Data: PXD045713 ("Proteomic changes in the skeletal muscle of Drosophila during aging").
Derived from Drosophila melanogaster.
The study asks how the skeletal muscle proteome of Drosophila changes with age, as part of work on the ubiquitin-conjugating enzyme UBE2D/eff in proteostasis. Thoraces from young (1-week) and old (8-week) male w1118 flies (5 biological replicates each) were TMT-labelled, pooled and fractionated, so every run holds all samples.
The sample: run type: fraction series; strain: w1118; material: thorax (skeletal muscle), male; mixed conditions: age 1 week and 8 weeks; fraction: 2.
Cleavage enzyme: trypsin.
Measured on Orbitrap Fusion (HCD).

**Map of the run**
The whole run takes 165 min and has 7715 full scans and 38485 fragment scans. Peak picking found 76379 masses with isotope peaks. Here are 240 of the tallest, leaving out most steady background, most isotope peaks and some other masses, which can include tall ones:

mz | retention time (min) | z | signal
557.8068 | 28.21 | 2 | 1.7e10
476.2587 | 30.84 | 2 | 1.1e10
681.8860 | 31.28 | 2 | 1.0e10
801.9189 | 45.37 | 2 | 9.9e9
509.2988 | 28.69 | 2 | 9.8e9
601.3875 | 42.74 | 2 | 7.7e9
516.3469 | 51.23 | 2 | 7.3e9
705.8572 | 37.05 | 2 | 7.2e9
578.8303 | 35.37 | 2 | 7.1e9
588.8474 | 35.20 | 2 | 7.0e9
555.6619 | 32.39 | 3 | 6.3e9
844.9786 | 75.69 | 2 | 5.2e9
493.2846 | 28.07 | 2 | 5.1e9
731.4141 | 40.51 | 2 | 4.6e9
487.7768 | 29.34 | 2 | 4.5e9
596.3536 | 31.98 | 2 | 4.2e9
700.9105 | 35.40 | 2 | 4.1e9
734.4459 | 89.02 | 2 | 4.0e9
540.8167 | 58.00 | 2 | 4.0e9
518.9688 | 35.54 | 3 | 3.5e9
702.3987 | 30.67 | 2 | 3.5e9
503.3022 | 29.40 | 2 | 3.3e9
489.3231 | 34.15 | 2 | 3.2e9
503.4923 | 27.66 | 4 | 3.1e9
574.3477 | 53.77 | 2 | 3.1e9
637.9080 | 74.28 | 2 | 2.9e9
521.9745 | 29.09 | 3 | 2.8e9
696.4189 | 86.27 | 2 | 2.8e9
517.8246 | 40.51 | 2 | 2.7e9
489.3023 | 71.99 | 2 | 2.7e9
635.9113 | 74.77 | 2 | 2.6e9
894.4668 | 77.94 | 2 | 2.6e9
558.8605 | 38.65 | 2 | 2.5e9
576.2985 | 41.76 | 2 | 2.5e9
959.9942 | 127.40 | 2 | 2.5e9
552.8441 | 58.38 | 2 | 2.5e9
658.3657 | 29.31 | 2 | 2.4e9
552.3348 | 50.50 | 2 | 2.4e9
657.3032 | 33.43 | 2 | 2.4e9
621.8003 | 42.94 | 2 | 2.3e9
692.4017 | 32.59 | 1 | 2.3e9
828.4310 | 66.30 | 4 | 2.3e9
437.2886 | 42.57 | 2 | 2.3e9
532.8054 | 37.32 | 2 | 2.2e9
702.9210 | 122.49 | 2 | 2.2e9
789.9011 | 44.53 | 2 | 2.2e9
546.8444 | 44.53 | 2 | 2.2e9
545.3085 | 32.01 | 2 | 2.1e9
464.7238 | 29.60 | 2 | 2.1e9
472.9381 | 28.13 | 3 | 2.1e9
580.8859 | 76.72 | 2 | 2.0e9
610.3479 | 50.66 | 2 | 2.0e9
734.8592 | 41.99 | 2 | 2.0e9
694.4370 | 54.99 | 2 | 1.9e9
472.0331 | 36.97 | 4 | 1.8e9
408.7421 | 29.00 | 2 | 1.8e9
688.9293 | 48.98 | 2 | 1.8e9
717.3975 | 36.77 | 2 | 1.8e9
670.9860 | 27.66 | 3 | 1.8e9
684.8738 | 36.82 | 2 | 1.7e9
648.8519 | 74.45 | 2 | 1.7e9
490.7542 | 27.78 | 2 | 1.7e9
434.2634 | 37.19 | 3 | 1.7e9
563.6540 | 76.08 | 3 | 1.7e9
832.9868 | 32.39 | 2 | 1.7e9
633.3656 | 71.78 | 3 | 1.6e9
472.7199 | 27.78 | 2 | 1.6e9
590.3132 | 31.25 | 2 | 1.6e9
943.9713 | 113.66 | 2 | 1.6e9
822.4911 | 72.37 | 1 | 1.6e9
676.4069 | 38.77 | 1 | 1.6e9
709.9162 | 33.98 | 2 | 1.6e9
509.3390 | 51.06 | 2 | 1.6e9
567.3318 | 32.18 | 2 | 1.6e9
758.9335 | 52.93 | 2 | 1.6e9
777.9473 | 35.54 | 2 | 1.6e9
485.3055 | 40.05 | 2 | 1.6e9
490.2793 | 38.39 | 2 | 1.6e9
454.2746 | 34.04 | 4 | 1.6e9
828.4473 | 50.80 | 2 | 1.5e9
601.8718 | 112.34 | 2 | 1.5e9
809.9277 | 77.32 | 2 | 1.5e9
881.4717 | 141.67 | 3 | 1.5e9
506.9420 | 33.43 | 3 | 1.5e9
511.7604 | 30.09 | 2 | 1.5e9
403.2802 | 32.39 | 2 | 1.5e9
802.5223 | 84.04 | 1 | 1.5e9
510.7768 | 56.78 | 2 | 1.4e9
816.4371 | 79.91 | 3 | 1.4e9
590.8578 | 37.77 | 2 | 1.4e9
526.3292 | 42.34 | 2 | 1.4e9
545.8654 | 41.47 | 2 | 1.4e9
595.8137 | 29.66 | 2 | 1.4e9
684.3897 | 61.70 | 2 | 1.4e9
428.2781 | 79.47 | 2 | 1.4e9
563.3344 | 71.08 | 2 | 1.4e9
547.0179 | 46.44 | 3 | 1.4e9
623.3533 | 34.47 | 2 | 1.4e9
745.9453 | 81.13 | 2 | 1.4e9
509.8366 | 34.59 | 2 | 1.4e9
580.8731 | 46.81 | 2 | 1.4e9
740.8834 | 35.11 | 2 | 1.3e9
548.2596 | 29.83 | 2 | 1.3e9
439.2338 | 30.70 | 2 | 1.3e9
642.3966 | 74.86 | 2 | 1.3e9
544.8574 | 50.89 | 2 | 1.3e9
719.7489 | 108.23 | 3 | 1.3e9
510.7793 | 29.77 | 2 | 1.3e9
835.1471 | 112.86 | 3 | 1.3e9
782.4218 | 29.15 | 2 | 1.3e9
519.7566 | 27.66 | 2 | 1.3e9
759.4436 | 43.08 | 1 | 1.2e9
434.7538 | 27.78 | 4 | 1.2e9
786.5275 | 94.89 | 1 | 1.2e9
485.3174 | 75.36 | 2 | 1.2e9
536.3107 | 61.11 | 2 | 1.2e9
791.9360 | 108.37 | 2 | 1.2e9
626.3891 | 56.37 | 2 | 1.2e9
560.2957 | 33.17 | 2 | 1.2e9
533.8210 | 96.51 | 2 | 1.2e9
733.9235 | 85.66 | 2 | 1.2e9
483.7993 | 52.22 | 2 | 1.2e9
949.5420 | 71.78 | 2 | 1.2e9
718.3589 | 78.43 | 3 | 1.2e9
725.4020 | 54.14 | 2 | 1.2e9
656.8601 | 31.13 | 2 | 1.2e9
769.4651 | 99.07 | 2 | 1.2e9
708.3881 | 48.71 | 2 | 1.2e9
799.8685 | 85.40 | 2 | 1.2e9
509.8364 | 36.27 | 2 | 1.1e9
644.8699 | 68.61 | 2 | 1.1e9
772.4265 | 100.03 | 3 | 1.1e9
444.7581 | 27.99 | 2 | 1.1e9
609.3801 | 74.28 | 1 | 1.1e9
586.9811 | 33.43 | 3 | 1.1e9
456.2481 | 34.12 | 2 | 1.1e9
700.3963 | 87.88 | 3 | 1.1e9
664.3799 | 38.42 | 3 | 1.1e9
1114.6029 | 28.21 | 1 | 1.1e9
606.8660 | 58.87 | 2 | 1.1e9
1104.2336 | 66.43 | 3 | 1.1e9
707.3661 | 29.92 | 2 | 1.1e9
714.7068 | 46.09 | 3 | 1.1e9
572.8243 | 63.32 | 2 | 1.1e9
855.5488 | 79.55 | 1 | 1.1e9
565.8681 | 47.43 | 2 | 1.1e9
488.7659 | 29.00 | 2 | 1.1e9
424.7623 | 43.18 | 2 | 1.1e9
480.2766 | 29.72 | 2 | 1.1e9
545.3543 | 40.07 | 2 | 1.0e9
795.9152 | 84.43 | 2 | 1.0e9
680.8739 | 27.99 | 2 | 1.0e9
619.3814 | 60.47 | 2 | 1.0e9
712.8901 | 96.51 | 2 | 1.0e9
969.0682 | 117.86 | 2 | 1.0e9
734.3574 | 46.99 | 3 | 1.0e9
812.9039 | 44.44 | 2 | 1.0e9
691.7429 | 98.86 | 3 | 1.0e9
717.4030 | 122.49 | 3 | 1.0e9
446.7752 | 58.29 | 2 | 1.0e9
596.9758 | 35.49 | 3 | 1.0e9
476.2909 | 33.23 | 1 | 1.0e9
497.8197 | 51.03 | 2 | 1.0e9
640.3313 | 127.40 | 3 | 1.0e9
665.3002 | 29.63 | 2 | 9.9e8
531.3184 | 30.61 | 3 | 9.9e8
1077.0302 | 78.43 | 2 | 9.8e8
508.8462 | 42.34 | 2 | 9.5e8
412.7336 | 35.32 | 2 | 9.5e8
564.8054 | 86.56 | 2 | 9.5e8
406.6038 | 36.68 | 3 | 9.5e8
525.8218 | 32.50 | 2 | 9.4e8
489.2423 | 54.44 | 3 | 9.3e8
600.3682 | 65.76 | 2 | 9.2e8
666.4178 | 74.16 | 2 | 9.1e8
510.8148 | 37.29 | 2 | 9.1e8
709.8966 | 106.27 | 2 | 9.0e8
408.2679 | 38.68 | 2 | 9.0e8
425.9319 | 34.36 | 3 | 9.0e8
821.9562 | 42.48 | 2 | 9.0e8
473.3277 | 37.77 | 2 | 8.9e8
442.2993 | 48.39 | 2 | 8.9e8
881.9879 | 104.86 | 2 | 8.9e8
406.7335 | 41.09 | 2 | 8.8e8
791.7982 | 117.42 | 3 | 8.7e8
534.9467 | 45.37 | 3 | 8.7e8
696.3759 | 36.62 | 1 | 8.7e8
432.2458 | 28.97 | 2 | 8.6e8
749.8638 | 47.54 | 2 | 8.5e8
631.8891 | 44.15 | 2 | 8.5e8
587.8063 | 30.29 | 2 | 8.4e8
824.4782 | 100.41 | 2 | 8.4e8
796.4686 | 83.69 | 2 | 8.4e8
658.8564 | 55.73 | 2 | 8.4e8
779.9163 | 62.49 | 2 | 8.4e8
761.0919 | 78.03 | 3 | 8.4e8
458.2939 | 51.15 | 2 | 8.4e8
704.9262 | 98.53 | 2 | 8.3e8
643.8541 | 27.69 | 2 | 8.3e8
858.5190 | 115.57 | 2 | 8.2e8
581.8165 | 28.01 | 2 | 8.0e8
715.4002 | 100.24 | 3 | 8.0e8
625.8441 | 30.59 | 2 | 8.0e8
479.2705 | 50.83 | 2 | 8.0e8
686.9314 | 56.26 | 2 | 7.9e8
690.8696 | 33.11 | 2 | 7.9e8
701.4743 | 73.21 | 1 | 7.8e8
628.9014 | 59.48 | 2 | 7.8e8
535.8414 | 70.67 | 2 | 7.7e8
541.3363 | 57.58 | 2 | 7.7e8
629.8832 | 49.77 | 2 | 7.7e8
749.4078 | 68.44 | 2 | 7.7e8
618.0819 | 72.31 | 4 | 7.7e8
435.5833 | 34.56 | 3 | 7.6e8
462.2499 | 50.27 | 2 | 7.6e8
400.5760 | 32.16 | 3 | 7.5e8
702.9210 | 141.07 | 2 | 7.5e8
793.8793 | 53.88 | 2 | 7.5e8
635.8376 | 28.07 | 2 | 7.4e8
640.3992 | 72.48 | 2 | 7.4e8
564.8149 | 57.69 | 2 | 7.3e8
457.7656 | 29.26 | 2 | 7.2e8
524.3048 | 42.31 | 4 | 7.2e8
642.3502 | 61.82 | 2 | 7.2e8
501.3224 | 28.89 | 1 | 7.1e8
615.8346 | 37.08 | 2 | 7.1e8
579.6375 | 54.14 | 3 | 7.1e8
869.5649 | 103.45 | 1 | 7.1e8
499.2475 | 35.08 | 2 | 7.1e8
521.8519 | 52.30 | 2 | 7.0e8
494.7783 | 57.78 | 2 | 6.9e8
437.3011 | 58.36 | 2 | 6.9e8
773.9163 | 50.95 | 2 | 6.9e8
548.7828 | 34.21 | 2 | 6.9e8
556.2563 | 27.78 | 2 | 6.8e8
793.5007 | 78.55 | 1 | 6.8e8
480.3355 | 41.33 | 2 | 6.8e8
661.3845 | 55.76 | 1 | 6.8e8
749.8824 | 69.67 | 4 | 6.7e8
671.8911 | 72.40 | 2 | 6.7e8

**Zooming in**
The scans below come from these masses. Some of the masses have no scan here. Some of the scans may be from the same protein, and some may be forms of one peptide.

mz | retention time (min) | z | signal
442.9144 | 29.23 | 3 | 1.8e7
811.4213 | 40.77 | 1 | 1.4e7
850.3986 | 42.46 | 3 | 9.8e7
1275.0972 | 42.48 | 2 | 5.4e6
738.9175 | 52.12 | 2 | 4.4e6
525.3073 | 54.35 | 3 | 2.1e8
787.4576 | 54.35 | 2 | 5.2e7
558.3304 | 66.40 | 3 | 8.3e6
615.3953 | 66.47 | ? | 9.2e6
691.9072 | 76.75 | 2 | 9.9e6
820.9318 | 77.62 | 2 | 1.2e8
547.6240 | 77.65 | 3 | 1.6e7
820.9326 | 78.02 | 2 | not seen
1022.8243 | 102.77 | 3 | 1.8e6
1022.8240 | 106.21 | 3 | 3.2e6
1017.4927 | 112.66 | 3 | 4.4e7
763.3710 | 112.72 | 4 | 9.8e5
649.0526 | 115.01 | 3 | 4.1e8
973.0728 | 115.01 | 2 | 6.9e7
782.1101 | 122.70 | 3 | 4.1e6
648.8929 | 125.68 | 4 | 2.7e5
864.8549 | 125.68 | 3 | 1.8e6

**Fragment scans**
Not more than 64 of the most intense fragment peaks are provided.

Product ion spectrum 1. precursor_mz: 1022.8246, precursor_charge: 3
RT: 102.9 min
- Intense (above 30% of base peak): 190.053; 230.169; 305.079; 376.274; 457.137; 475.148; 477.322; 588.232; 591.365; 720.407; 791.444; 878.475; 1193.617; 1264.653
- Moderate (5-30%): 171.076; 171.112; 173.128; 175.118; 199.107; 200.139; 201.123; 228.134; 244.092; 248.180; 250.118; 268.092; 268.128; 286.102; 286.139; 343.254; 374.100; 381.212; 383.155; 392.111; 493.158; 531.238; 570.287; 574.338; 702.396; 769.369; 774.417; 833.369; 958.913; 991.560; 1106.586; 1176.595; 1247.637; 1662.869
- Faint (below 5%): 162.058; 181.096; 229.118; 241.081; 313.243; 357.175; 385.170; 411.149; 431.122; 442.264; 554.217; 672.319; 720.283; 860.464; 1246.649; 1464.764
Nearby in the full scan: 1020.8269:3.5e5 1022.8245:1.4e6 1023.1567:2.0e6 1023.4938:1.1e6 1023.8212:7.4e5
Explained peaks:
  162.058 a1
  171.112 internal PT-28
  173.128 internal SI-28
  181.096 internal PT-18
  190.053 b1
  199.107 internal PT
  200.139 internal LN-28
  201.123 internal SI
  228.134 internal LN
  229.118 internal DL
  230.169 cleaved tag
  241.081 b2-64
  244.092 internal EN
  268.128 internal PTS-18
  286.139 internal PTS
  305.079 b2
  357.175 internal NIE
  374.100 b3-18
  376.274 y1
  392.111 b3
  442.264 internal TLNI
  475.148 b4-18
  477.322 y2
  493.158 b4
  574.338 y3-17
  588.232 b5-18
  591.365 y3
  702.396 y4-18
  720.283 b6
  720.407 y4
  769.369 b7-64
  774.417 y5-17
  791.444 y5
  833.369 b7
  860.464 y6-18
  878.475 y6
  991.560 y7
  1106.586 y8
  1176.595 y9-17
  1193.617 y9
  1246.649 y10-18
  1247.637 y10-17
  1264.653 y10
  1464.764 y12
  1662.869 y14
Plausible peptides:
  [+42.0106]-M[+15.9949]DSTLNIENVNDPTSIASDLSAENTK[+229.1629] 99%

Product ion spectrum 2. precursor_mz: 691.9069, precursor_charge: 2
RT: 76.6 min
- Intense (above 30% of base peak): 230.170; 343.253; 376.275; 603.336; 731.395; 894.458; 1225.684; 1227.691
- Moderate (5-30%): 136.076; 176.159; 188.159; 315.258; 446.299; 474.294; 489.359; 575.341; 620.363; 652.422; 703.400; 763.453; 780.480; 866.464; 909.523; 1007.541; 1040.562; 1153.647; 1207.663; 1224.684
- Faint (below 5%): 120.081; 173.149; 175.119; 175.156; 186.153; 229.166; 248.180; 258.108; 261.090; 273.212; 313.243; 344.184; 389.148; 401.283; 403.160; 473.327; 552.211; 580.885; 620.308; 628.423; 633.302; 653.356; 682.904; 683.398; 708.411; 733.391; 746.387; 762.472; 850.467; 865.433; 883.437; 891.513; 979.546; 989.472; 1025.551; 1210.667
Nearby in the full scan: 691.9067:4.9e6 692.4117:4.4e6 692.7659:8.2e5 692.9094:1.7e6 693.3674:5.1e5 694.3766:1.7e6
Explained peaks:
  136.076 Imm-Y
  230.170 cleaved tag
  258.108 internal EQ
  261.090 internal ME
  315.258 a1
  343.253 b1
  376.275 y1
  389.148 internal MEQ
  446.299 a2
  474.294 b2
  489.359 y2
  552.211 internal MEQY
  575.341 a3
  603.336 b3
  652.422 y3
  682.904 precursor-18^2
  683.398 precursor-17^2
  703.400 a4
  731.395 b4
  762.472 y4-18
  763.453 y4-17
  780.480 y4
  866.464 a5
  891.513 y5-18
  894.458 b5
  909.523 y5
  979.546 a6
  1007.541 b6
  1040.562 y6
Plausible peptides:
  [+229.1629]-LMEQYLK[+229.1629] 99%

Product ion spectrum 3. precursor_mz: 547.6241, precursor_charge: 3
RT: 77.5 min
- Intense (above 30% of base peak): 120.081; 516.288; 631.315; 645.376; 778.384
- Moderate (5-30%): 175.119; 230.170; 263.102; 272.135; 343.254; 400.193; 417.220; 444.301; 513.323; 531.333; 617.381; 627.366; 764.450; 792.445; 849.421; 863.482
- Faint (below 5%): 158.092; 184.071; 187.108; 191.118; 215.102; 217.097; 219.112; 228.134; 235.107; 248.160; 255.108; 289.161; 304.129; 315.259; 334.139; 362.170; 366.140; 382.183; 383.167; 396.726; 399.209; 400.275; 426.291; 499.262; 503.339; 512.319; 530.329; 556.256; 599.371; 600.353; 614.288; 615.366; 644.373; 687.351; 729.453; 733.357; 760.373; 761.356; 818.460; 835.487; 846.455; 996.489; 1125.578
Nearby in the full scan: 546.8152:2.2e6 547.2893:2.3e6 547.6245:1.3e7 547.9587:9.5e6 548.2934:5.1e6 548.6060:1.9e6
Explained peaks:
  120.081 Imm-F
  158.092 y1-17
  175.119 y1
  187.108 internal DV-28
  191.118 internal FA-28
  215.102 internal DV
  219.112 internal FA
  228.134 internal VQ
  230.170 cleaved tag
  235.107 internal FD-28
  263.102 internal FD
  272.135 y2-17
  289.161 y2
  315.259 a1
  334.139 internal AFD
  343.254 b1
  362.170 internal FDV
  399.209 y3-18
  400.193 y3-17
  417.220 y3
  426.291 b2-18
  444.301 b2
  499.262 y4-17
  503.339 a3
  513.323 b3-18
  516.288 y4
  531.333 b3
  614.288 y5-17
  617.381 a4
  627.366 b4-18
  631.315 y5
  645.376 b4
  760.373 y6-18
  761.356 y6-17
  764.450 a5
  778.384 y6
  792.445 b5
  835.487 a6
  846.455 b6-17
  849.421 y7
  863.482 b6
  996.489 y8
  1125.578 b8
Plausible peptides:
  [+229.1629]-LTSNFAFDVQNR 99%

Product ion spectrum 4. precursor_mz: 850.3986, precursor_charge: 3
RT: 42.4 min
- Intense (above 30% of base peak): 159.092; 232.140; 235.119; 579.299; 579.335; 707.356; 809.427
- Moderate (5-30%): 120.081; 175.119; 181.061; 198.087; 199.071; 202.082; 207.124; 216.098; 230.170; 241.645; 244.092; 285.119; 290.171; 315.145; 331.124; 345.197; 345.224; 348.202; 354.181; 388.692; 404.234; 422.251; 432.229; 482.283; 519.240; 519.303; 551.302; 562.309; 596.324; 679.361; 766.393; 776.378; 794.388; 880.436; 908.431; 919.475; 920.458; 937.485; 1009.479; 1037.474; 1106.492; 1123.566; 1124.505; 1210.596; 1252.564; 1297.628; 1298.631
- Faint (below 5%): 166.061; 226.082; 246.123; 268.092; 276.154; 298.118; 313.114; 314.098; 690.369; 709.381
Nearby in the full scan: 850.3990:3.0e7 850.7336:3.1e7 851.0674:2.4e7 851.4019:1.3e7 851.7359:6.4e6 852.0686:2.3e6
Explained peaks:
  120.081 Imm-F
  159.092 Imm-W
  175.119 y1
  198.087 internal QS-18
  202.082 internal SN
  207.124 internal PH-28
  216.098 internal QS
  226.082 internal NE-18
  230.170 cleaved tag
  232.140 y2
  235.119 internal PH
  241.645 y4^2
  244.092 internal NE
  290.171 y5^2
  313.114 internal SNE-18
  315.145 internal WQ
  331.124 internal SNE
  345.197 b1
  345.224 y3
  348.202 internal PHI
  404.234 a2
  432.229 b2
  482.283 y4
  551.302 a3
  562.309 y5-17
  579.299 b3
  579.335 y5
  679.361 a4
  690.369 y6-18
  707.356 b4
  766.393 a5
  776.378 b5-18
  794.388 b5
  809.427 y7
  880.436 a6
  908.431 b6
  919.475 y8-18
  920.458 y8-17
  937.485 y8
  1009.479 a7
  1037.474 b7
  1106.492 b8-18
  1123.566 y9
  1124.505 b8
  1210.596 y10
  1252.564 b9
  1297.628 y11
  1298.631 y11 13C
Plausible peptides:
  [+229.1629]-DSFQSNESQSSWQTEPHIGR 99%

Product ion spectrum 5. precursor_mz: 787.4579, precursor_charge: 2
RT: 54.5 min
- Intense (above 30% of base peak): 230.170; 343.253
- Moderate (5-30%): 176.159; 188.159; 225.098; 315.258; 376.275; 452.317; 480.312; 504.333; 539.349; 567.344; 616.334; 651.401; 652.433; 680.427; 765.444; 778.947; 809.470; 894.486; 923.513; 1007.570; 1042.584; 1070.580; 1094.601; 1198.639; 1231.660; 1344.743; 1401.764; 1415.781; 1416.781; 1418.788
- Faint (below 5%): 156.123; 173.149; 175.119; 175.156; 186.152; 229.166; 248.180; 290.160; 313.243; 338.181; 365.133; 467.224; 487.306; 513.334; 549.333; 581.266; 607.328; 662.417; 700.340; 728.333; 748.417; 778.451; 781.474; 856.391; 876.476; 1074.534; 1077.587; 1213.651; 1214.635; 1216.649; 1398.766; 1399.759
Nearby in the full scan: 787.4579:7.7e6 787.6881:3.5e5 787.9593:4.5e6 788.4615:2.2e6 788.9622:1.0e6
Explained peaks:
  225.098 internal HS
  230.170 cleaved tag
  315.258 a1
  338.181 internal HSL
  343.253 b1
  376.275 y1
  452.317 a2
  467.224 internal HSLE
  480.312 b2
  487.306 y2-17
  504.333 y2
  539.349 a3
  549.333 b3-18
  567.344 b3
  607.328 y8-18^2
  616.334 y8^2
  651.401 y3
  652.433 a4
  662.417 b4-18
  680.427 b4
  748.417 y4-17
  765.444 y4
  778.451 precursor-18^2
  778.947 precursor-17^2
  781.474 a5
  809.470 b5
  876.476 y5-18
  894.486 y5
  923.513 b6
  1007.570 y6
  1042.584 a7
  1070.580 b7
  1094.601 y7
  1198.639 b8
  1213.651 y8-18
  1214.635 y8-17
  1231.660 y8
Plausible peptides:
  [+229.1629]-LHSLENFQK[+229.1629] 99%

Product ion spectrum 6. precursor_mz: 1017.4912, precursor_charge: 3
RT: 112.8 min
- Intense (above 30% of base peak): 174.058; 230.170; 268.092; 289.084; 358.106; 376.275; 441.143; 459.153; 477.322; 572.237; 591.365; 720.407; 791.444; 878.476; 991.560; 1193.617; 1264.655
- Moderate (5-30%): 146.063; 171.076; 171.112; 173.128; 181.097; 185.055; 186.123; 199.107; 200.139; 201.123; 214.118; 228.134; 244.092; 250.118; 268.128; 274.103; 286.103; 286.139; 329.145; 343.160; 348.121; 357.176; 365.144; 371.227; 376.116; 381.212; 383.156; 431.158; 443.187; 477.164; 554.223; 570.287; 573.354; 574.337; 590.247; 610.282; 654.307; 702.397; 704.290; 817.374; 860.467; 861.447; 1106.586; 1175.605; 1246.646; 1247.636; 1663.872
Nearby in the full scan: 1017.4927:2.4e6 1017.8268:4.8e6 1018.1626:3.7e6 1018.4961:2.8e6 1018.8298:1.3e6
Relative to scan 1, the neutral mass is about 16.00 Da lighter. The peaks in common include scan 1's y3, y4, y5, y6, y7, y8, y9 and y10. Moved by the same mass: scan 1's b1 to 174.058, b2 to 289.084, b3 to 376.116, b4 to 477.164, b6 to 704.290.
Explained peaks:
  146.063 a1
  171.112 internal PT-28
  173.128 internal SI-28
  174.058 b1
  181.097 internal PT-18
  186.123 internal NV-28
  199.107 internal PT
  200.139 internal LN-28
  201.123 internal SI
  214.118 internal NV
  228.134 internal LN
  230.170 cleaved tag
  244.092 internal EN
  268.128 internal PTS-18
  274.103 internal ASD
  286.139 internal PTS
  289.084 b2
  329.145 internal VND
  343.160 internal ENV
  348.121 a3
  357.176 internal NIE
  358.106 b3-18
  376.116 b3
  376.275 y1
  443.187 internal NVND
  459.153 b4-18
  477.164 b4
  477.322 y2
  572.237 b5-18
  573.354 y3-18
  574.337 y3-17
  590.247 b5
  591.365 y3
  702.397 y4-18
  704.290 b6
  720.407 y4
  791.444 y5
  817.374 b7
  860.467 y6-18
  861.447 y6-17
  878.476 y6
  991.560 y7
  1106.586 y8
  1175.605 y9-18
  1193.617 y9
  1246.646 y10-18
  1247.636 y10-17
  1264.655 y10
Plausible peptides:
  [+42.0106]-MDSTLNIENVNDPTSIASDLSAENTK[+229.1629] 99%

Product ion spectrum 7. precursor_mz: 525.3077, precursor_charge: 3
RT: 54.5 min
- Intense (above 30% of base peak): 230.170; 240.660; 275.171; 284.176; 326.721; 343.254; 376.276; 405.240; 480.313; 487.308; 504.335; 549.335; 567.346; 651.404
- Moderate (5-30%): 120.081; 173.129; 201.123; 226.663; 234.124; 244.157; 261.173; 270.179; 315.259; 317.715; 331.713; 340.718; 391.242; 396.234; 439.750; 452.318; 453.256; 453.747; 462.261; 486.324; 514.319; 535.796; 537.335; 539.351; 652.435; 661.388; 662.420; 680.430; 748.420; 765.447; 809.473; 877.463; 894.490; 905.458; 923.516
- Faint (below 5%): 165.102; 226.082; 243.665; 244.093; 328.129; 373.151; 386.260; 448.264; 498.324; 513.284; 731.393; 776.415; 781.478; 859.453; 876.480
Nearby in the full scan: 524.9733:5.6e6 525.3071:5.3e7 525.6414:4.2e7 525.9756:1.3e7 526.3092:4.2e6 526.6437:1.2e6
Same neutral mass as scan 5, in a different charge state and at about the same time. Shared peaks include that scan's b4, b5, b6, y1, y2, y3, y4 and y5.
Explained peaks:
  120.081 Imm-F
  173.129 internal SL-28
  201.123 internal SL
  226.082 internal EN-18
  230.170 cleaved tag
  240.660 b2^2
  244.093 internal EN
  244.157 y2-17^2
  275.171 b3-18^2
  284.176 b3^2
  315.259 a1
  331.713 b4-18^2
  340.718 b4^2
  343.254 b1
  376.276 y1
  396.234 b5-18^2
  405.240 b5^2
  452.318 a2
  453.256 b6-18^2
  453.747 b6-17^2
  462.261 b6^2
  480.313 b2
  486.324 y2-18
  487.308 y2-17
  504.335 y2
  535.796 b7^2
  539.351 a3
  549.335 b3-18
  567.346 b3
  651.404 y3
  652.435 a4
  662.420 b4-18
  680.430 b4
  748.420 y4-17
  765.447 y4
  781.478 a5
  809.473 b5
  876.480 y5-18
  877.463 y5-17
  894.490 y5
  923.516 b6
Plausible peptides:
  [+229.1629]-LHSLENFQK[+229.1629] 99%

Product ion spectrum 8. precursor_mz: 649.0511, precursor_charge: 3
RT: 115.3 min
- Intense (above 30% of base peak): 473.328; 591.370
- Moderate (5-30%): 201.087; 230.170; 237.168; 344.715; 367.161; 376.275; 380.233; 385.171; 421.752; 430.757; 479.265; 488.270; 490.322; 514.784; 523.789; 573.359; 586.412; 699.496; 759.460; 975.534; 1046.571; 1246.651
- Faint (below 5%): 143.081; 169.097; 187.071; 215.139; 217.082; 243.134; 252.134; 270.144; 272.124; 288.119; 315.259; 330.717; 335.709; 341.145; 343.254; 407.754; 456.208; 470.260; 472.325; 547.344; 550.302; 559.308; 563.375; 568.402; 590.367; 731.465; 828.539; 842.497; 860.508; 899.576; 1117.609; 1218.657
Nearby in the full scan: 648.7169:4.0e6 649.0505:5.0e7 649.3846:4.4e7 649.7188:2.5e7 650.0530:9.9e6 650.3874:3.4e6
Explained peaks:
  143.081 internal AA
  169.097 internal PA
  187.071 internal DA
  201.087 internal AE
  215.139 internal EI-28
  217.082 internal TD
  230.170 cleaved tag
  237.168 y2^2
  243.134 internal EI
  252.134 internal TPA-18
  270.144 internal TPA
  272.124 internal AAE
  288.119 internal ATD
  315.259 a1
  343.254 b1
  376.275 y1
  385.171 internal PATD
  456.208 internal PATDA
  473.328 y2
  490.322 b2
  563.375 a3
  568.402 y3-18
  573.359 b3-18
  586.412 y3
  591.370 b3
  699.496 y4
  731.465 a5
  759.460 b5
  828.539 y5
  842.497 b6-18
  860.508 b6
  899.576 y6
  975.534 b7
  1046.571 b8
  1117.609 b9
  1218.657 a10
  1246.651 b10
Plausible peptides:
  [+229.1629]-IFTPATDAAEILPK[+229.1629] 99%

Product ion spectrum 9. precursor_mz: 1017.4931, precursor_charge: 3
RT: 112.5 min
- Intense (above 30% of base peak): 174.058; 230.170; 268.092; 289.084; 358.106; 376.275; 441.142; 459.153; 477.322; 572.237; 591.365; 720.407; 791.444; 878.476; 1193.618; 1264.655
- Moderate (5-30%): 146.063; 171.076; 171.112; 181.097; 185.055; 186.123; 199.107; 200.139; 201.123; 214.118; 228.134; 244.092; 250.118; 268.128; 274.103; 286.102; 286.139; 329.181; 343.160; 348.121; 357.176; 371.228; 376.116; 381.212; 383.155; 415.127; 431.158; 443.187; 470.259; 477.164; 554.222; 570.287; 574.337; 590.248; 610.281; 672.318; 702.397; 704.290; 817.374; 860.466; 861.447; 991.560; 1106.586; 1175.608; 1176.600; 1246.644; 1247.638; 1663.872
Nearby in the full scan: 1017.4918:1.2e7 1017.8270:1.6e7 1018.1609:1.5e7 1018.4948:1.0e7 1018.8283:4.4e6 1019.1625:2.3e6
The same precursor as scan 6 and at about the same time. Shared peaks include scan 6's y3, y4, y5, y6, y7, y8, y9 and y10.
Explained peaks:
  146.063 a1
  171.112 internal PT-28
  174.058 b1
  181.097 internal PT-18
  186.123 internal NV-28
  199.107 internal PT
  200.139 internal LN-28
  201.123 internal SI
  214.118 internal NV
  228.134 internal LN
  230.170 cleaved tag
  244.092 internal EN
  268.128 internal PTS-18
  274.103 internal ASD
  286.139 internal PTS
  289.084 b2
  329.181 internal TLN
  343.160 internal ENV
  348.121 a3
  357.176 internal NIE
  358.106 b3-18
  376.116 b3
  376.275 y1
  443.187 internal NVND
  459.153 b4-18
  470.259 internal LNIE
  477.164 b4
  477.322 y2
  572.237 b5-18
  574.337 y3-17
  590.248 b5
  591.365 y3
  702.397 y4-18
  704.290 b6
  720.407 y4
  791.444 y5
  817.374 b7
  860.466 y6-18
  861.447 y6-17
  878.476 y6
  991.560 y7
  1106.586 y8
  1175.608 y9-18
  1176.600 y9-17
  1193.618 y9
  1246.644 y10-18
  1247.638 y10-17
  1264.655 y10
Plausible peptides:
  [+42.0106]-MDSTLNIENVNDPTSIASDLSAENTK[+229.1629] 99%

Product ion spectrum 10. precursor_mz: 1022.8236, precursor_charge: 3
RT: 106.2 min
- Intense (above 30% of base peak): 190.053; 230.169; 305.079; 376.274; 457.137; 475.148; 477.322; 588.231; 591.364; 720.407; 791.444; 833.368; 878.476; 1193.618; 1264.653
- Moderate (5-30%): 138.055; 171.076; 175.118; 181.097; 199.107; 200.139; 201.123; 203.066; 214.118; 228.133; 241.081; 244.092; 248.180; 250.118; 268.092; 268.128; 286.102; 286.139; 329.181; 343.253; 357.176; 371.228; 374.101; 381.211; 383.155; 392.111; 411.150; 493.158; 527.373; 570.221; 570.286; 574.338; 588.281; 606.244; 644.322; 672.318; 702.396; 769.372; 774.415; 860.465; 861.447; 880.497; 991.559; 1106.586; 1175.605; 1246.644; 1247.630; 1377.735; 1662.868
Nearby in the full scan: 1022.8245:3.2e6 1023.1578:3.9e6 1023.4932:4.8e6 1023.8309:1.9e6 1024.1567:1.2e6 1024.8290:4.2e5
The same precursor as scan 1, but 3 min later. The peaks in common include that scan's y4, y5, y6, y7, y8, y9, y10 and y14.
Explained peaks:
  181.097 internal PT-18
  190.053 b1
  199.107 internal PT
  200.139 internal LN-28
  201.123 internal SI
  203.066 internal DS
  214.118 internal NV
  228.133 internal LN
  230.169 cleaved tag
  241.081 b2-64
  244.092 internal EN
  268.128 internal PTS-18
  286.139 internal PTS
  305.079 b2
  329.181 internal TLN
  357.176 internal NIE
  374.101 b3-18
  376.274 y1
  392.111 b3
  475.148 b4-18
  477.322 y2
  493.158 b4
  574.338 y3-17
  588.231 b5-18
  591.364 y3
  606.244 b5
  702.396 y4-18
  720.407 y4
  769.372 b7-64
  774.415 y5-17
  791.444 y5
  833.368 b7
  860.465 y6-18
  861.447 y6-17
  878.476 y6
  991.559 y7
  1106.586 y8
  1175.605 y9-18
  1193.618 y9
  1246.644 y10-18
  1247.630 y10-17
  1264.653 y10
  1377.735 y11
  1662.868 y14
Plausible peptides:
  [+42.0106]-M[+15.9949]DSTLNIENVNDPTSIASDLSAENTK[+229.1629] 99%

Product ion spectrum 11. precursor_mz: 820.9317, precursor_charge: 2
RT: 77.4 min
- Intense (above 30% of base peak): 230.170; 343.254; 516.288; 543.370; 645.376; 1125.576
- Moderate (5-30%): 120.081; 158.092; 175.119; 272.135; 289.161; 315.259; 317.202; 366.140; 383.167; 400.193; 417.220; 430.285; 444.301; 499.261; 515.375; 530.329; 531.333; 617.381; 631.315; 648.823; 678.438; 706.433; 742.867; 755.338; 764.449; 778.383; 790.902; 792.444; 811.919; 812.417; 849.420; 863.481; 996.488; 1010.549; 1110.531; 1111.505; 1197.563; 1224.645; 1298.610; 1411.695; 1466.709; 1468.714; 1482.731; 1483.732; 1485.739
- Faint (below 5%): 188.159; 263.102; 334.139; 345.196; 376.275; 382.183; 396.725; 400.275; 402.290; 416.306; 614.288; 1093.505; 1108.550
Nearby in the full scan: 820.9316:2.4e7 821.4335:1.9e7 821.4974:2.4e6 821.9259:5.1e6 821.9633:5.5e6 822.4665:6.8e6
The same neutral mass as scan 3, in a different charge state and at about the same time. Shared peaks include that scan's y1, y2, y3, y4, y5, y6, y7 and y8.
Explained peaks:
  120.081 Imm-F
  158.092 y1-17
  175.119 y1
  230.170 cleaved tag
  263.102 internal FD
  272.135 y2-17
  289.161 y2
  315.259 a1
  334.139 internal AFD
  343.254 b1
  400.193 y3-17
  416.306 a2
  417.220 y3
  444.301 b2
  499.261 y4-17
  516.288 y4
  531.333 b3
  614.288 y5-17
  617.381 a4
  631.315 y5
  645.376 b4
  764.449 a5
  778.383 y6
  792.444 b5
  811.919 precursor-18^2
  812.417 precursor-17^2
  849.420 y7
  863.481 b6
  996.488 y8
  1010.549 b7
  1093.505 y9-17
  1108.550 b8-17
  1110.531 y9
  1125.576 b8
  1197.563 y10
  1224.645 b9
  1298.610 y11
Plausible peptides:
  [+229.1629]-LTSNFAFDVQNR 99%

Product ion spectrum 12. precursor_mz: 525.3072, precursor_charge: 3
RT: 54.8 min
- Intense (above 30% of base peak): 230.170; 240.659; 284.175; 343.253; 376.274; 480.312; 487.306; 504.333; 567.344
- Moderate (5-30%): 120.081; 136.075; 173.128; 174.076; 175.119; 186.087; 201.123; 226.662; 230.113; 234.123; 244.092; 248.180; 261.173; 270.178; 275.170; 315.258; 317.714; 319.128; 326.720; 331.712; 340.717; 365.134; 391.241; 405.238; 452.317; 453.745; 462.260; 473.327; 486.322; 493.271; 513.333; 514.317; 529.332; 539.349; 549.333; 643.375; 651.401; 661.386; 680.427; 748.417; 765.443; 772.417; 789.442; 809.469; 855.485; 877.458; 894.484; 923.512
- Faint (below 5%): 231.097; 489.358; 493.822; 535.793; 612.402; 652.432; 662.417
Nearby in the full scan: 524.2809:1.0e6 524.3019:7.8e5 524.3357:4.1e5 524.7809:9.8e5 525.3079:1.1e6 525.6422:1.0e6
The same neutral mass as scan 5, at another charge and at about the same time. The peaks in common include scan 5's b4, b5, b6, y1, y2, y3, y4 and y5.
Explained peaks:
  120.081 Imm-F
  173.128 internal SL-28
  201.123 internal SL
  230.170 cleaved tag
  240.659 b2^2
  244.092 internal EN
  275.170 b3-18^2
  284.175 b3^2
  315.258 a1
  331.712 b4-18^2
  340.717 b4^2
  343.253 b1
  376.274 y1
  405.238 b5^2
  452.317 a2
  453.745 b6-17^2
  462.260 b6^2
  480.312 b2
  486.322 y2-18
  487.306 y2-17
  504.333 y2
  535.793 b7^2
  539.349 a3
  549.333 b3-18
  567.344 b3
  651.401 y3
  652.432 a4
  662.417 b4-18
  680.427 b4
  748.417 y4-17
  765.443 y4
  809.469 b5
  877.458 y5-17
  894.484 y5
  923.512 b6
Plausible peptides:
  [+229.1629]-LHSLENFQK[+229.1629] 99%

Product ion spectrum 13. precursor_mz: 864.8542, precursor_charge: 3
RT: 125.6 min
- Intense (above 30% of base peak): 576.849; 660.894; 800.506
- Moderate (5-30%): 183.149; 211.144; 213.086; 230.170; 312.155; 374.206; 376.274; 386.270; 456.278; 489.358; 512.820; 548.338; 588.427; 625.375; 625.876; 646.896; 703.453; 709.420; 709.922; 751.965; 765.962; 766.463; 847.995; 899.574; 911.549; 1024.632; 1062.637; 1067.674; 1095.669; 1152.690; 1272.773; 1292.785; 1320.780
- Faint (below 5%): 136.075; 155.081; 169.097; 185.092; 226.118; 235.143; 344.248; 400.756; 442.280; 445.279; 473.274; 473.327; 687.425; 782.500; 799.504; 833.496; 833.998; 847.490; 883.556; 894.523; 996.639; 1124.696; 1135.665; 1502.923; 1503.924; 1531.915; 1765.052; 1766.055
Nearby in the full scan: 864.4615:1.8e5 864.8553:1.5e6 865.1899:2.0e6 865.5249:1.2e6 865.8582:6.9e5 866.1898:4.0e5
Explained peaks:
  136.075 Imm-Y
  155.081 internal GP
  169.097 internal PA
  183.149 internal PI-28
  185.092 internal PS
  211.144 internal PI
  213.086 internal PD
  226.118 internal AGP
  230.170 cleaved tag
  312.155 internal VPD
  374.206 internal PIY
  376.274 y1
  386.270 b1
  400.756 y5^2
  456.278 b6^2
  473.274 internal PIYV
  489.358 y2
  512.820 b7^2
  548.338 b8^2
  576.849 b9^2
  588.427 y3
  625.375 b10^2
  625.876 b10^2 13C
  660.894 b11^2
  703.453 y4
  709.420 b12^2
  709.922 b12^2 13C
  765.962 b13^2
  766.463 b13^2 13C
  782.500 b5
  800.506 y5
  847.490 b14^2
  847.995 b14^2 13C
  883.556 a6
  894.523 b6-17
  899.574 y6
  911.549 b6
  996.639 a7
  1024.632 b7
  1062.637 y7
  1067.674 a8
  1095.669 b8
  1124.696 a9
  1135.665 b9-17
  1152.690 b9
  1272.773 y9
  1292.785 a11
  1320.780 b11
Plausible peptides:
  [+229.1629]-RPSIVEIAGPAPIYVPDVLK[+229.1629] 99%

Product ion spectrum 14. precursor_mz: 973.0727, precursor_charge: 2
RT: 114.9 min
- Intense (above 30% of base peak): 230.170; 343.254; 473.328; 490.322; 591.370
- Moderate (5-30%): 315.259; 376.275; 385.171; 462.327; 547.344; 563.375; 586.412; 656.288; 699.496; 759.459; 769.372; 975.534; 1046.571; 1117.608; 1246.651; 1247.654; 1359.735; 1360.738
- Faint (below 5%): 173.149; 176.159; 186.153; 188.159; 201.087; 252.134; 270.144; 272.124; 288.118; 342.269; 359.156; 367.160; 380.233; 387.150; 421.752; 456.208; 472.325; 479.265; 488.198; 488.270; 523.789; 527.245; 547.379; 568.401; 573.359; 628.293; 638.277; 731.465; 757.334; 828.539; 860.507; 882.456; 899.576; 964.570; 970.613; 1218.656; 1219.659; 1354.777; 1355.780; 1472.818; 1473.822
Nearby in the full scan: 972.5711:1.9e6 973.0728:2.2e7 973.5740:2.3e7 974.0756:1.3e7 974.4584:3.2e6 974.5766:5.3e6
The same neutral mass as scan 8, in a different charge state and at about the same time. Recurring here: that scan's b9, b10, y1, y2, y3, y4, y5 and y6.
Explained peaks:
  201.087 internal AE
  230.170 cleaved tag
  252.134 internal TPA-18
  270.144 internal TPA
  272.124 internal AAE
  288.118 internal ATD
  315.259 a1
  343.254 b1
  359.156 internal ATDA
  376.275 y1
  385.171 internal PATD
  387.150 internal DAAE
  456.208 internal PATDA
  462.327 a2
  473.328 y2
  490.322 b2
  527.245 internal PATDAA
  563.375 a3
  568.401 y3-18
  573.359 b3-18
  586.412 y3
  591.370 b3
  699.496 y4
  731.465 a5
  759.459 b5
  828.539 y5
  860.507 b6
  899.576 y6
  970.613 y7
  975.534 b7
  1046.571 b8
  1117.608 b9
  1218.656 a10
  1219.659 a10 13C
  1246.651 b10
  1247.654 b10 13C
  1354.777 y11
  1355.780 y11 13C
  1359.735 b11
  1360.738 b11 13C
  1472.818 b12
  1473.822 b12 13C
Plausible peptides:
  [+229.1629]-IFTPATDAAEILPK[+229.1629] 99%

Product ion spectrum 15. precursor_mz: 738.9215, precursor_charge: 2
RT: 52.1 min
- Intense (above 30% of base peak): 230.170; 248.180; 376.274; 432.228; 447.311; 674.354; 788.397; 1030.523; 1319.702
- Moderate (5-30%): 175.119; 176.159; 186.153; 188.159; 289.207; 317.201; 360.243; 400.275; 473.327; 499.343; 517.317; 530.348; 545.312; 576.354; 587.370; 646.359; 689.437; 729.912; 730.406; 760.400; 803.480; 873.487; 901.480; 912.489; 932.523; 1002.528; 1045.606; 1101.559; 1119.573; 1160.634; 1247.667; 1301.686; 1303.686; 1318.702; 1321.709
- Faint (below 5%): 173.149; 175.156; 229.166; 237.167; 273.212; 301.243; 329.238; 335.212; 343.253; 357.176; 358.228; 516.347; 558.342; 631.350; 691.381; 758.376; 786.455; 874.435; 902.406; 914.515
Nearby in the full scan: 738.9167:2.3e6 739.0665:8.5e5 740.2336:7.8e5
Explained peaks:
  230.170 cleaved tag
  289.207 a1
  317.201 b1
  357.176 internal LEN
  376.274 y1
  432.228 b2
  447.311 y2
  517.317 a3
  545.312 b3
  558.342 y3-18
  576.354 y3
  646.359 a4
  674.354 b4
  689.437 y4
  729.912 precursor-18^2
  730.406 precursor-17^2
  760.400 a5
  786.455 y5-17
  788.397 b5
  803.480 y5
  873.487 a6
  901.480 b6
  914.515 y6-18
  932.523 y6
  1002.528 a7
  1030.523 b7
  1045.606 y7
  1101.559 b8
  1160.634 y8
Plausible peptides:
  [+229.1629]-SDLENLEAK[+229.1629] 99%

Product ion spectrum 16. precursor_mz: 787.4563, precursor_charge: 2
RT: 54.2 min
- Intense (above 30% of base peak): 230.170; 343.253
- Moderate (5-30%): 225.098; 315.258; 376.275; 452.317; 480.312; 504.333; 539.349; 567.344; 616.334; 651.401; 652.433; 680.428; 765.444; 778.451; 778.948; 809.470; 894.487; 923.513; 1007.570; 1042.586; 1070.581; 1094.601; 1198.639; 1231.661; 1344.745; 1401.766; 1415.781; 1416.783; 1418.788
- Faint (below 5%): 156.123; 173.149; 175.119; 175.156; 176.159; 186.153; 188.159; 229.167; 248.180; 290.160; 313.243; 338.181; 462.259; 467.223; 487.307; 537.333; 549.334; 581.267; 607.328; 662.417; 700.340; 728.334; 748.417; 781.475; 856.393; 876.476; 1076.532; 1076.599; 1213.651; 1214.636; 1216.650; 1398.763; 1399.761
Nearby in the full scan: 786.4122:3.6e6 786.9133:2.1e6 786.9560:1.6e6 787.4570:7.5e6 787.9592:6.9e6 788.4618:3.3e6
Same neutral mass as scan 12, at another charge. Shared peaks include that scan's b5, b6, b6^2, y1, y2, y3, y4 and y5.
Explained peaks:
  225.098 internal HS
  230.170 cleaved tag
  315.258 a1
  338.181 internal HSL
  343.253 b1
  376.275 y1
  452.317 a2
  462.259 b6^2
  467.223 internal HSLE
  480.312 b2
  487.307 y2-17
  504.333 y2
  539.349 a3
  549.334 b3-18
  567.344 b3
  607.328 y8-18^2
  616.334 y8^2
  651.401 y3
  652.433 a4
  662.417 b4-18
  680.428 b4
  748.417 y4-17
  765.444 y4
  778.451 precursor-18^2
  778.948 precursor-17^2
  781.475 a5
  809.470 b5
  876.476 y5-18
  894.487 y5
  923.513 b6
  1007.570 y6
  1042.586 a7
  1070.581 b7
  1076.599 y7-18
  1094.601 y7
  1198.639 b8
  1213.651 y8-18
  1214.636 y8-17
  1231.661 y8
Plausible peptides:
  [+229.1629]-LHSLENFQK[+229.1629] 99%

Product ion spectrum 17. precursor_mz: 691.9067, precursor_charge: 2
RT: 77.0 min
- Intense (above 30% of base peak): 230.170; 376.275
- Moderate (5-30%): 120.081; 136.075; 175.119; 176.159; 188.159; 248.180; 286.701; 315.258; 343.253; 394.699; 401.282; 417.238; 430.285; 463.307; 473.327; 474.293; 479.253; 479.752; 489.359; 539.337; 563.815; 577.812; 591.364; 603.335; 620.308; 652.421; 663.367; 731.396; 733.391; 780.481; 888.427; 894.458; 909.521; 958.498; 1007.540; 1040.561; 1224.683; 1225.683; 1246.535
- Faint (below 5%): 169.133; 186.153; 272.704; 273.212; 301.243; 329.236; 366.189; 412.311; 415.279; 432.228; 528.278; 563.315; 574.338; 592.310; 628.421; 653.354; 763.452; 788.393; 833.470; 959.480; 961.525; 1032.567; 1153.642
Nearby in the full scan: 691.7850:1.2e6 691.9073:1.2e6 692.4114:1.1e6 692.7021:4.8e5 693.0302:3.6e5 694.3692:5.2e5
Same precursor as scan 2 and at about the same time. Recurring here: scan 2's b5, b6, y1, y2, y3, y4, y5 and y6.
Explained peaks:
  136.075 Imm-Y
  230.170 cleaved tag
  315.258 a1
  343.253 b1
  376.275 y1
  474.293 b2
  489.359 y2
  603.335 b3
  652.421 y3
  731.396 b4
  763.452 y4-17
  780.481 y4
  894.458 b5
  909.521 y5
  1007.540 b6
  1040.561 y6
Plausible peptides:
  [+229.1629]-LMEQYLK[+229.1629] 99%

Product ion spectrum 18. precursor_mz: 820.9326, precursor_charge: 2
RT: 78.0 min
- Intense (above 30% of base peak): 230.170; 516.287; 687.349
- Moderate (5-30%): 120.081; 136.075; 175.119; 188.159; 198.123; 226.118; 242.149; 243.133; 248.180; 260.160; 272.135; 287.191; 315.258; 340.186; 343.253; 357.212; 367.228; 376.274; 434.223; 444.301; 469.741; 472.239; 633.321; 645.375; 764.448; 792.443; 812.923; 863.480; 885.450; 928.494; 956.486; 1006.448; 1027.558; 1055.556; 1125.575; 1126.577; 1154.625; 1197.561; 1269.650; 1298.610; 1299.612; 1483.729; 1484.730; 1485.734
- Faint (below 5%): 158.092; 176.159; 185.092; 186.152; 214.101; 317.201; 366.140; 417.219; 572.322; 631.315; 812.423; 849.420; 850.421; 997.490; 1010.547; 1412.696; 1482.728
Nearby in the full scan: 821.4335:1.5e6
The same neutral mass as scan 3, in a different charge state and at about the same time. The peaks in common include scan 3's b5, b6, b8, y1, y3, y4, y5 and y7.
Explained peaks:
  120.081 Imm-F
  158.092 y1-17
  175.119 y1
  230.170 cleaved tag
  272.135 y2-17
  315.258 a1
  343.253 b1
  417.219 y3
  444.301 b2
  516.287 y4
  631.315 y5
  645.375 b4
  764.448 a5
  792.443 b5
  812.423 precursor-17^2
  812.923 precursor-17^2 13C
  849.420 y7
  850.421 y7 13C
  863.480 b6
  1010.547 b7
  1125.575 b8
  1126.577 b8 13C
  1197.561 y10
  1298.610 y11
  1299.612 y11 13C
Plausible peptides:
  [+229.1629]-LTSNFAFDVQNR 99%

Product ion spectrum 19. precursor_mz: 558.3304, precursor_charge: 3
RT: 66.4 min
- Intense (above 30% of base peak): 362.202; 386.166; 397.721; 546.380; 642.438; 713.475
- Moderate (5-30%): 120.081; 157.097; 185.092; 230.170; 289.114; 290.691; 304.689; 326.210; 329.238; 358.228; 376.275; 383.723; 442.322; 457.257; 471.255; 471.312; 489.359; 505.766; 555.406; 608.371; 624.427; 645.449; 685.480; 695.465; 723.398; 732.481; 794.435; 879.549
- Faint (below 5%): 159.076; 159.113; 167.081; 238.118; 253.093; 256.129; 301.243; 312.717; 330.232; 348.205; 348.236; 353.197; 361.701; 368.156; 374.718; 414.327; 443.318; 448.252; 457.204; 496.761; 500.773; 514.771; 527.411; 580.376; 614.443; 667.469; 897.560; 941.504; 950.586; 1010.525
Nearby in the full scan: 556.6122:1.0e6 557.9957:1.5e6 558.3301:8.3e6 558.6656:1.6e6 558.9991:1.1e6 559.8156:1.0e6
Explained peaks:
  120.081 Imm-F
  157.097 internal VG
  230.170 cleaved tag
  253.093 internal HD
  304.689 b3^2
  330.232 a1
  353.197 b4-18^2
  358.228 b1
  362.202 b4^2
  376.275 y1
  397.721 b5^2
  443.318 a2
  471.255 b6^2
  471.312 b2
  489.359 y2
  505.766 b7-18^2
  514.771 b7^2
  546.380 y3
  580.376 a3
  608.371 b3
  645.449 y4
  723.398 b4
  732.481 y5
  794.435 b5
  879.549 y6
  941.504 b6
  950.586 y7
  1010.525 b7-18
Plausible peptides:
  [+229.1629]-QLHDAFSVGIK[+229.1629] 99%

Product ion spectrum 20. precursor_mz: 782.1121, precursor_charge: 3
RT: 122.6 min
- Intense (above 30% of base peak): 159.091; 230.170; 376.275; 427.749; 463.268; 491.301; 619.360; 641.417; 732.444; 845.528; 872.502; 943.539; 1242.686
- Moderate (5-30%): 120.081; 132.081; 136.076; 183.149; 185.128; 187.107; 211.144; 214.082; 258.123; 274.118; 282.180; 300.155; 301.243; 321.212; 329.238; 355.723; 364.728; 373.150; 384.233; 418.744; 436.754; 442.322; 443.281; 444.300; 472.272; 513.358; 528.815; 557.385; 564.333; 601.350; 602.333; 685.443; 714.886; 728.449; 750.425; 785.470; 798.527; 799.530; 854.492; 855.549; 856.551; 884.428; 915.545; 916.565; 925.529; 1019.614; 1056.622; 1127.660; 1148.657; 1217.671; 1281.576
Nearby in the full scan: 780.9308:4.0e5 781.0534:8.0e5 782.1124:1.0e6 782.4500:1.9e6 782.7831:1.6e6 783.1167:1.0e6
Explained peaks:
  159.091 Imm-W
  185.128 internal IA
  230.170 cleaved tag
  258.123 internal WA
  300.155 internal LAD
  301.243 a1
  329.238 b1
  373.150 internal ADW
  376.275 y1
  442.322 b2
  491.301 y2
  513.358 b3
  601.350 y3-18
  602.333 y3-17
  619.360 y3
  641.417 b4
  728.449 b5
  732.444 y4
  785.470 b6
  845.528 y5
  854.492 b7-18
  872.502 b7
  915.545 a8
  916.565 y6
  925.529 b8-18
  943.539 b8
  1056.622 b9
  1127.660 b10
  1217.671 y8
  1242.686 b11
Plausible peptides:
  [+229.1629]-VIAQSGSALADWALIQDK[+229.1629] 99%

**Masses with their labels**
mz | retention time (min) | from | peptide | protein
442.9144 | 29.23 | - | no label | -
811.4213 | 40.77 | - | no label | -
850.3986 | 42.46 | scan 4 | [+229.1629]-DSFQSNESQSSWQTEPHIGR | Uncharacterized protein, isoform L (H9XVM9)
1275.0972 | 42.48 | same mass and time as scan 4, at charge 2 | [+229.1629]-DSFQSNESQSSWQTEPHIGR | Uncharacterized protein, isoform L (H9XVM9)
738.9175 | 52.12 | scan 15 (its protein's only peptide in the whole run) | [+229.1629]-SDLENLEAK[+229.1629] | B4, isoform A (Q9VJX3) (rests on one peptide)
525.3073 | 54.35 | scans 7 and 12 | [+229.1629]-LHSLENFQK[+229.1629] | Uncharacterized protein, isoform L (H9XVM9)
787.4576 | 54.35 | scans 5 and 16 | [+229.1629]-LHSLENFQK[+229.1629] | Uncharacterized protein, isoform L (H9XVM9)
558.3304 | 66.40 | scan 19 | [+229.1629]-QLHDAFSVGIK[+229.1629] | Ge-1
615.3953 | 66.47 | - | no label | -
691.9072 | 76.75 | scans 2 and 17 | [+229.1629]-LMEQYLK[+229.1629] | Ge-1
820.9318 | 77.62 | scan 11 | [+229.1629]-LTSNFAFDVQNR | Uncharacterized protein, isoform L (H9XVM9)
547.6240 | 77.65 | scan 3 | [+229.1629]-LTSNFAFDVQNR | Uncharacterized protein, isoform L (H9XVM9)
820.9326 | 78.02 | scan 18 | [+229.1629]-LTSNFAFDVQNR | Uncharacterized protein, isoform L (H9XVM9)
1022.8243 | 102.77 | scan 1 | [+42.0106]-M[+15.9949]DSTLNIENVNDPTSIASDLSAENTK[+229.1629] | Uncharacterized protein, isoform L (H9XVM9)
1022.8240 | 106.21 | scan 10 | [+42.0106]-M[+15.9949]DSTLNIENVNDPTSIASDLSAENTK[+229.1629] | Uncharacterized protein, isoform L (H9XVM9)
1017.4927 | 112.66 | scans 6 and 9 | [+42.0106]-MDSTLNIENVNDPTSIASDLSAENTK[+229.1629] | Uncharacterized protein, isoform L (H9XVM9)
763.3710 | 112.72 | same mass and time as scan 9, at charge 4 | [+42.0106]-MDSTLNIENVNDPTSIASDLSAENTK[+229.1629] | Uncharacterized protein, isoform L (H9XVM9)
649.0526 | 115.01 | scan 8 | [+229.1629]-IFTPATDAAEILPK[+229.1629] | Uncharacterized protein, isoform L (H9XVM9)
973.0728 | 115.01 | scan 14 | [+229.1629]-IFTPATDAAEILPK[+229.1629] | Uncharacterized protein, isoform L (H9XVM9)
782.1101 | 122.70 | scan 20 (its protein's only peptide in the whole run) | [+229.1629]-VIAQSGSALADWALIQDK[+229.1629] | Gli (rests on one peptide)
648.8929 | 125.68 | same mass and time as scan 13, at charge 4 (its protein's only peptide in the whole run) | [+229.1629]-RPSIVEIAGPAPIYVPDVLK[+229.1629] | Tmem63 (rests on one peptide)
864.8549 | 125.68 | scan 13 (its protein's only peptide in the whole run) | [+229.1629]-RPSIVEIAGPAPIYVPDVLK[+229.1629] | Tmem63 (rests on one peptide)

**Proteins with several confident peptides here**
- Scans 1, 3, 4, 5, 6, 7, 8, 9, 10, 11, 12, 14, 16 and 18: 5 peptides of Uncharacterized protein, isoform L (Dmel\CG1674, H9XVM9). These scans cover residues 1-26, 245-258, 573-592 and 609-629 of its 905 residues.
- Scans 2, 17 and 19: 2 peptides of Enhancer of mRNA-decapping protein 4 homolog (Ge-1, Q9VKK1). These scans cover residues 959-965 and 1106-1116 of its 1354 residues.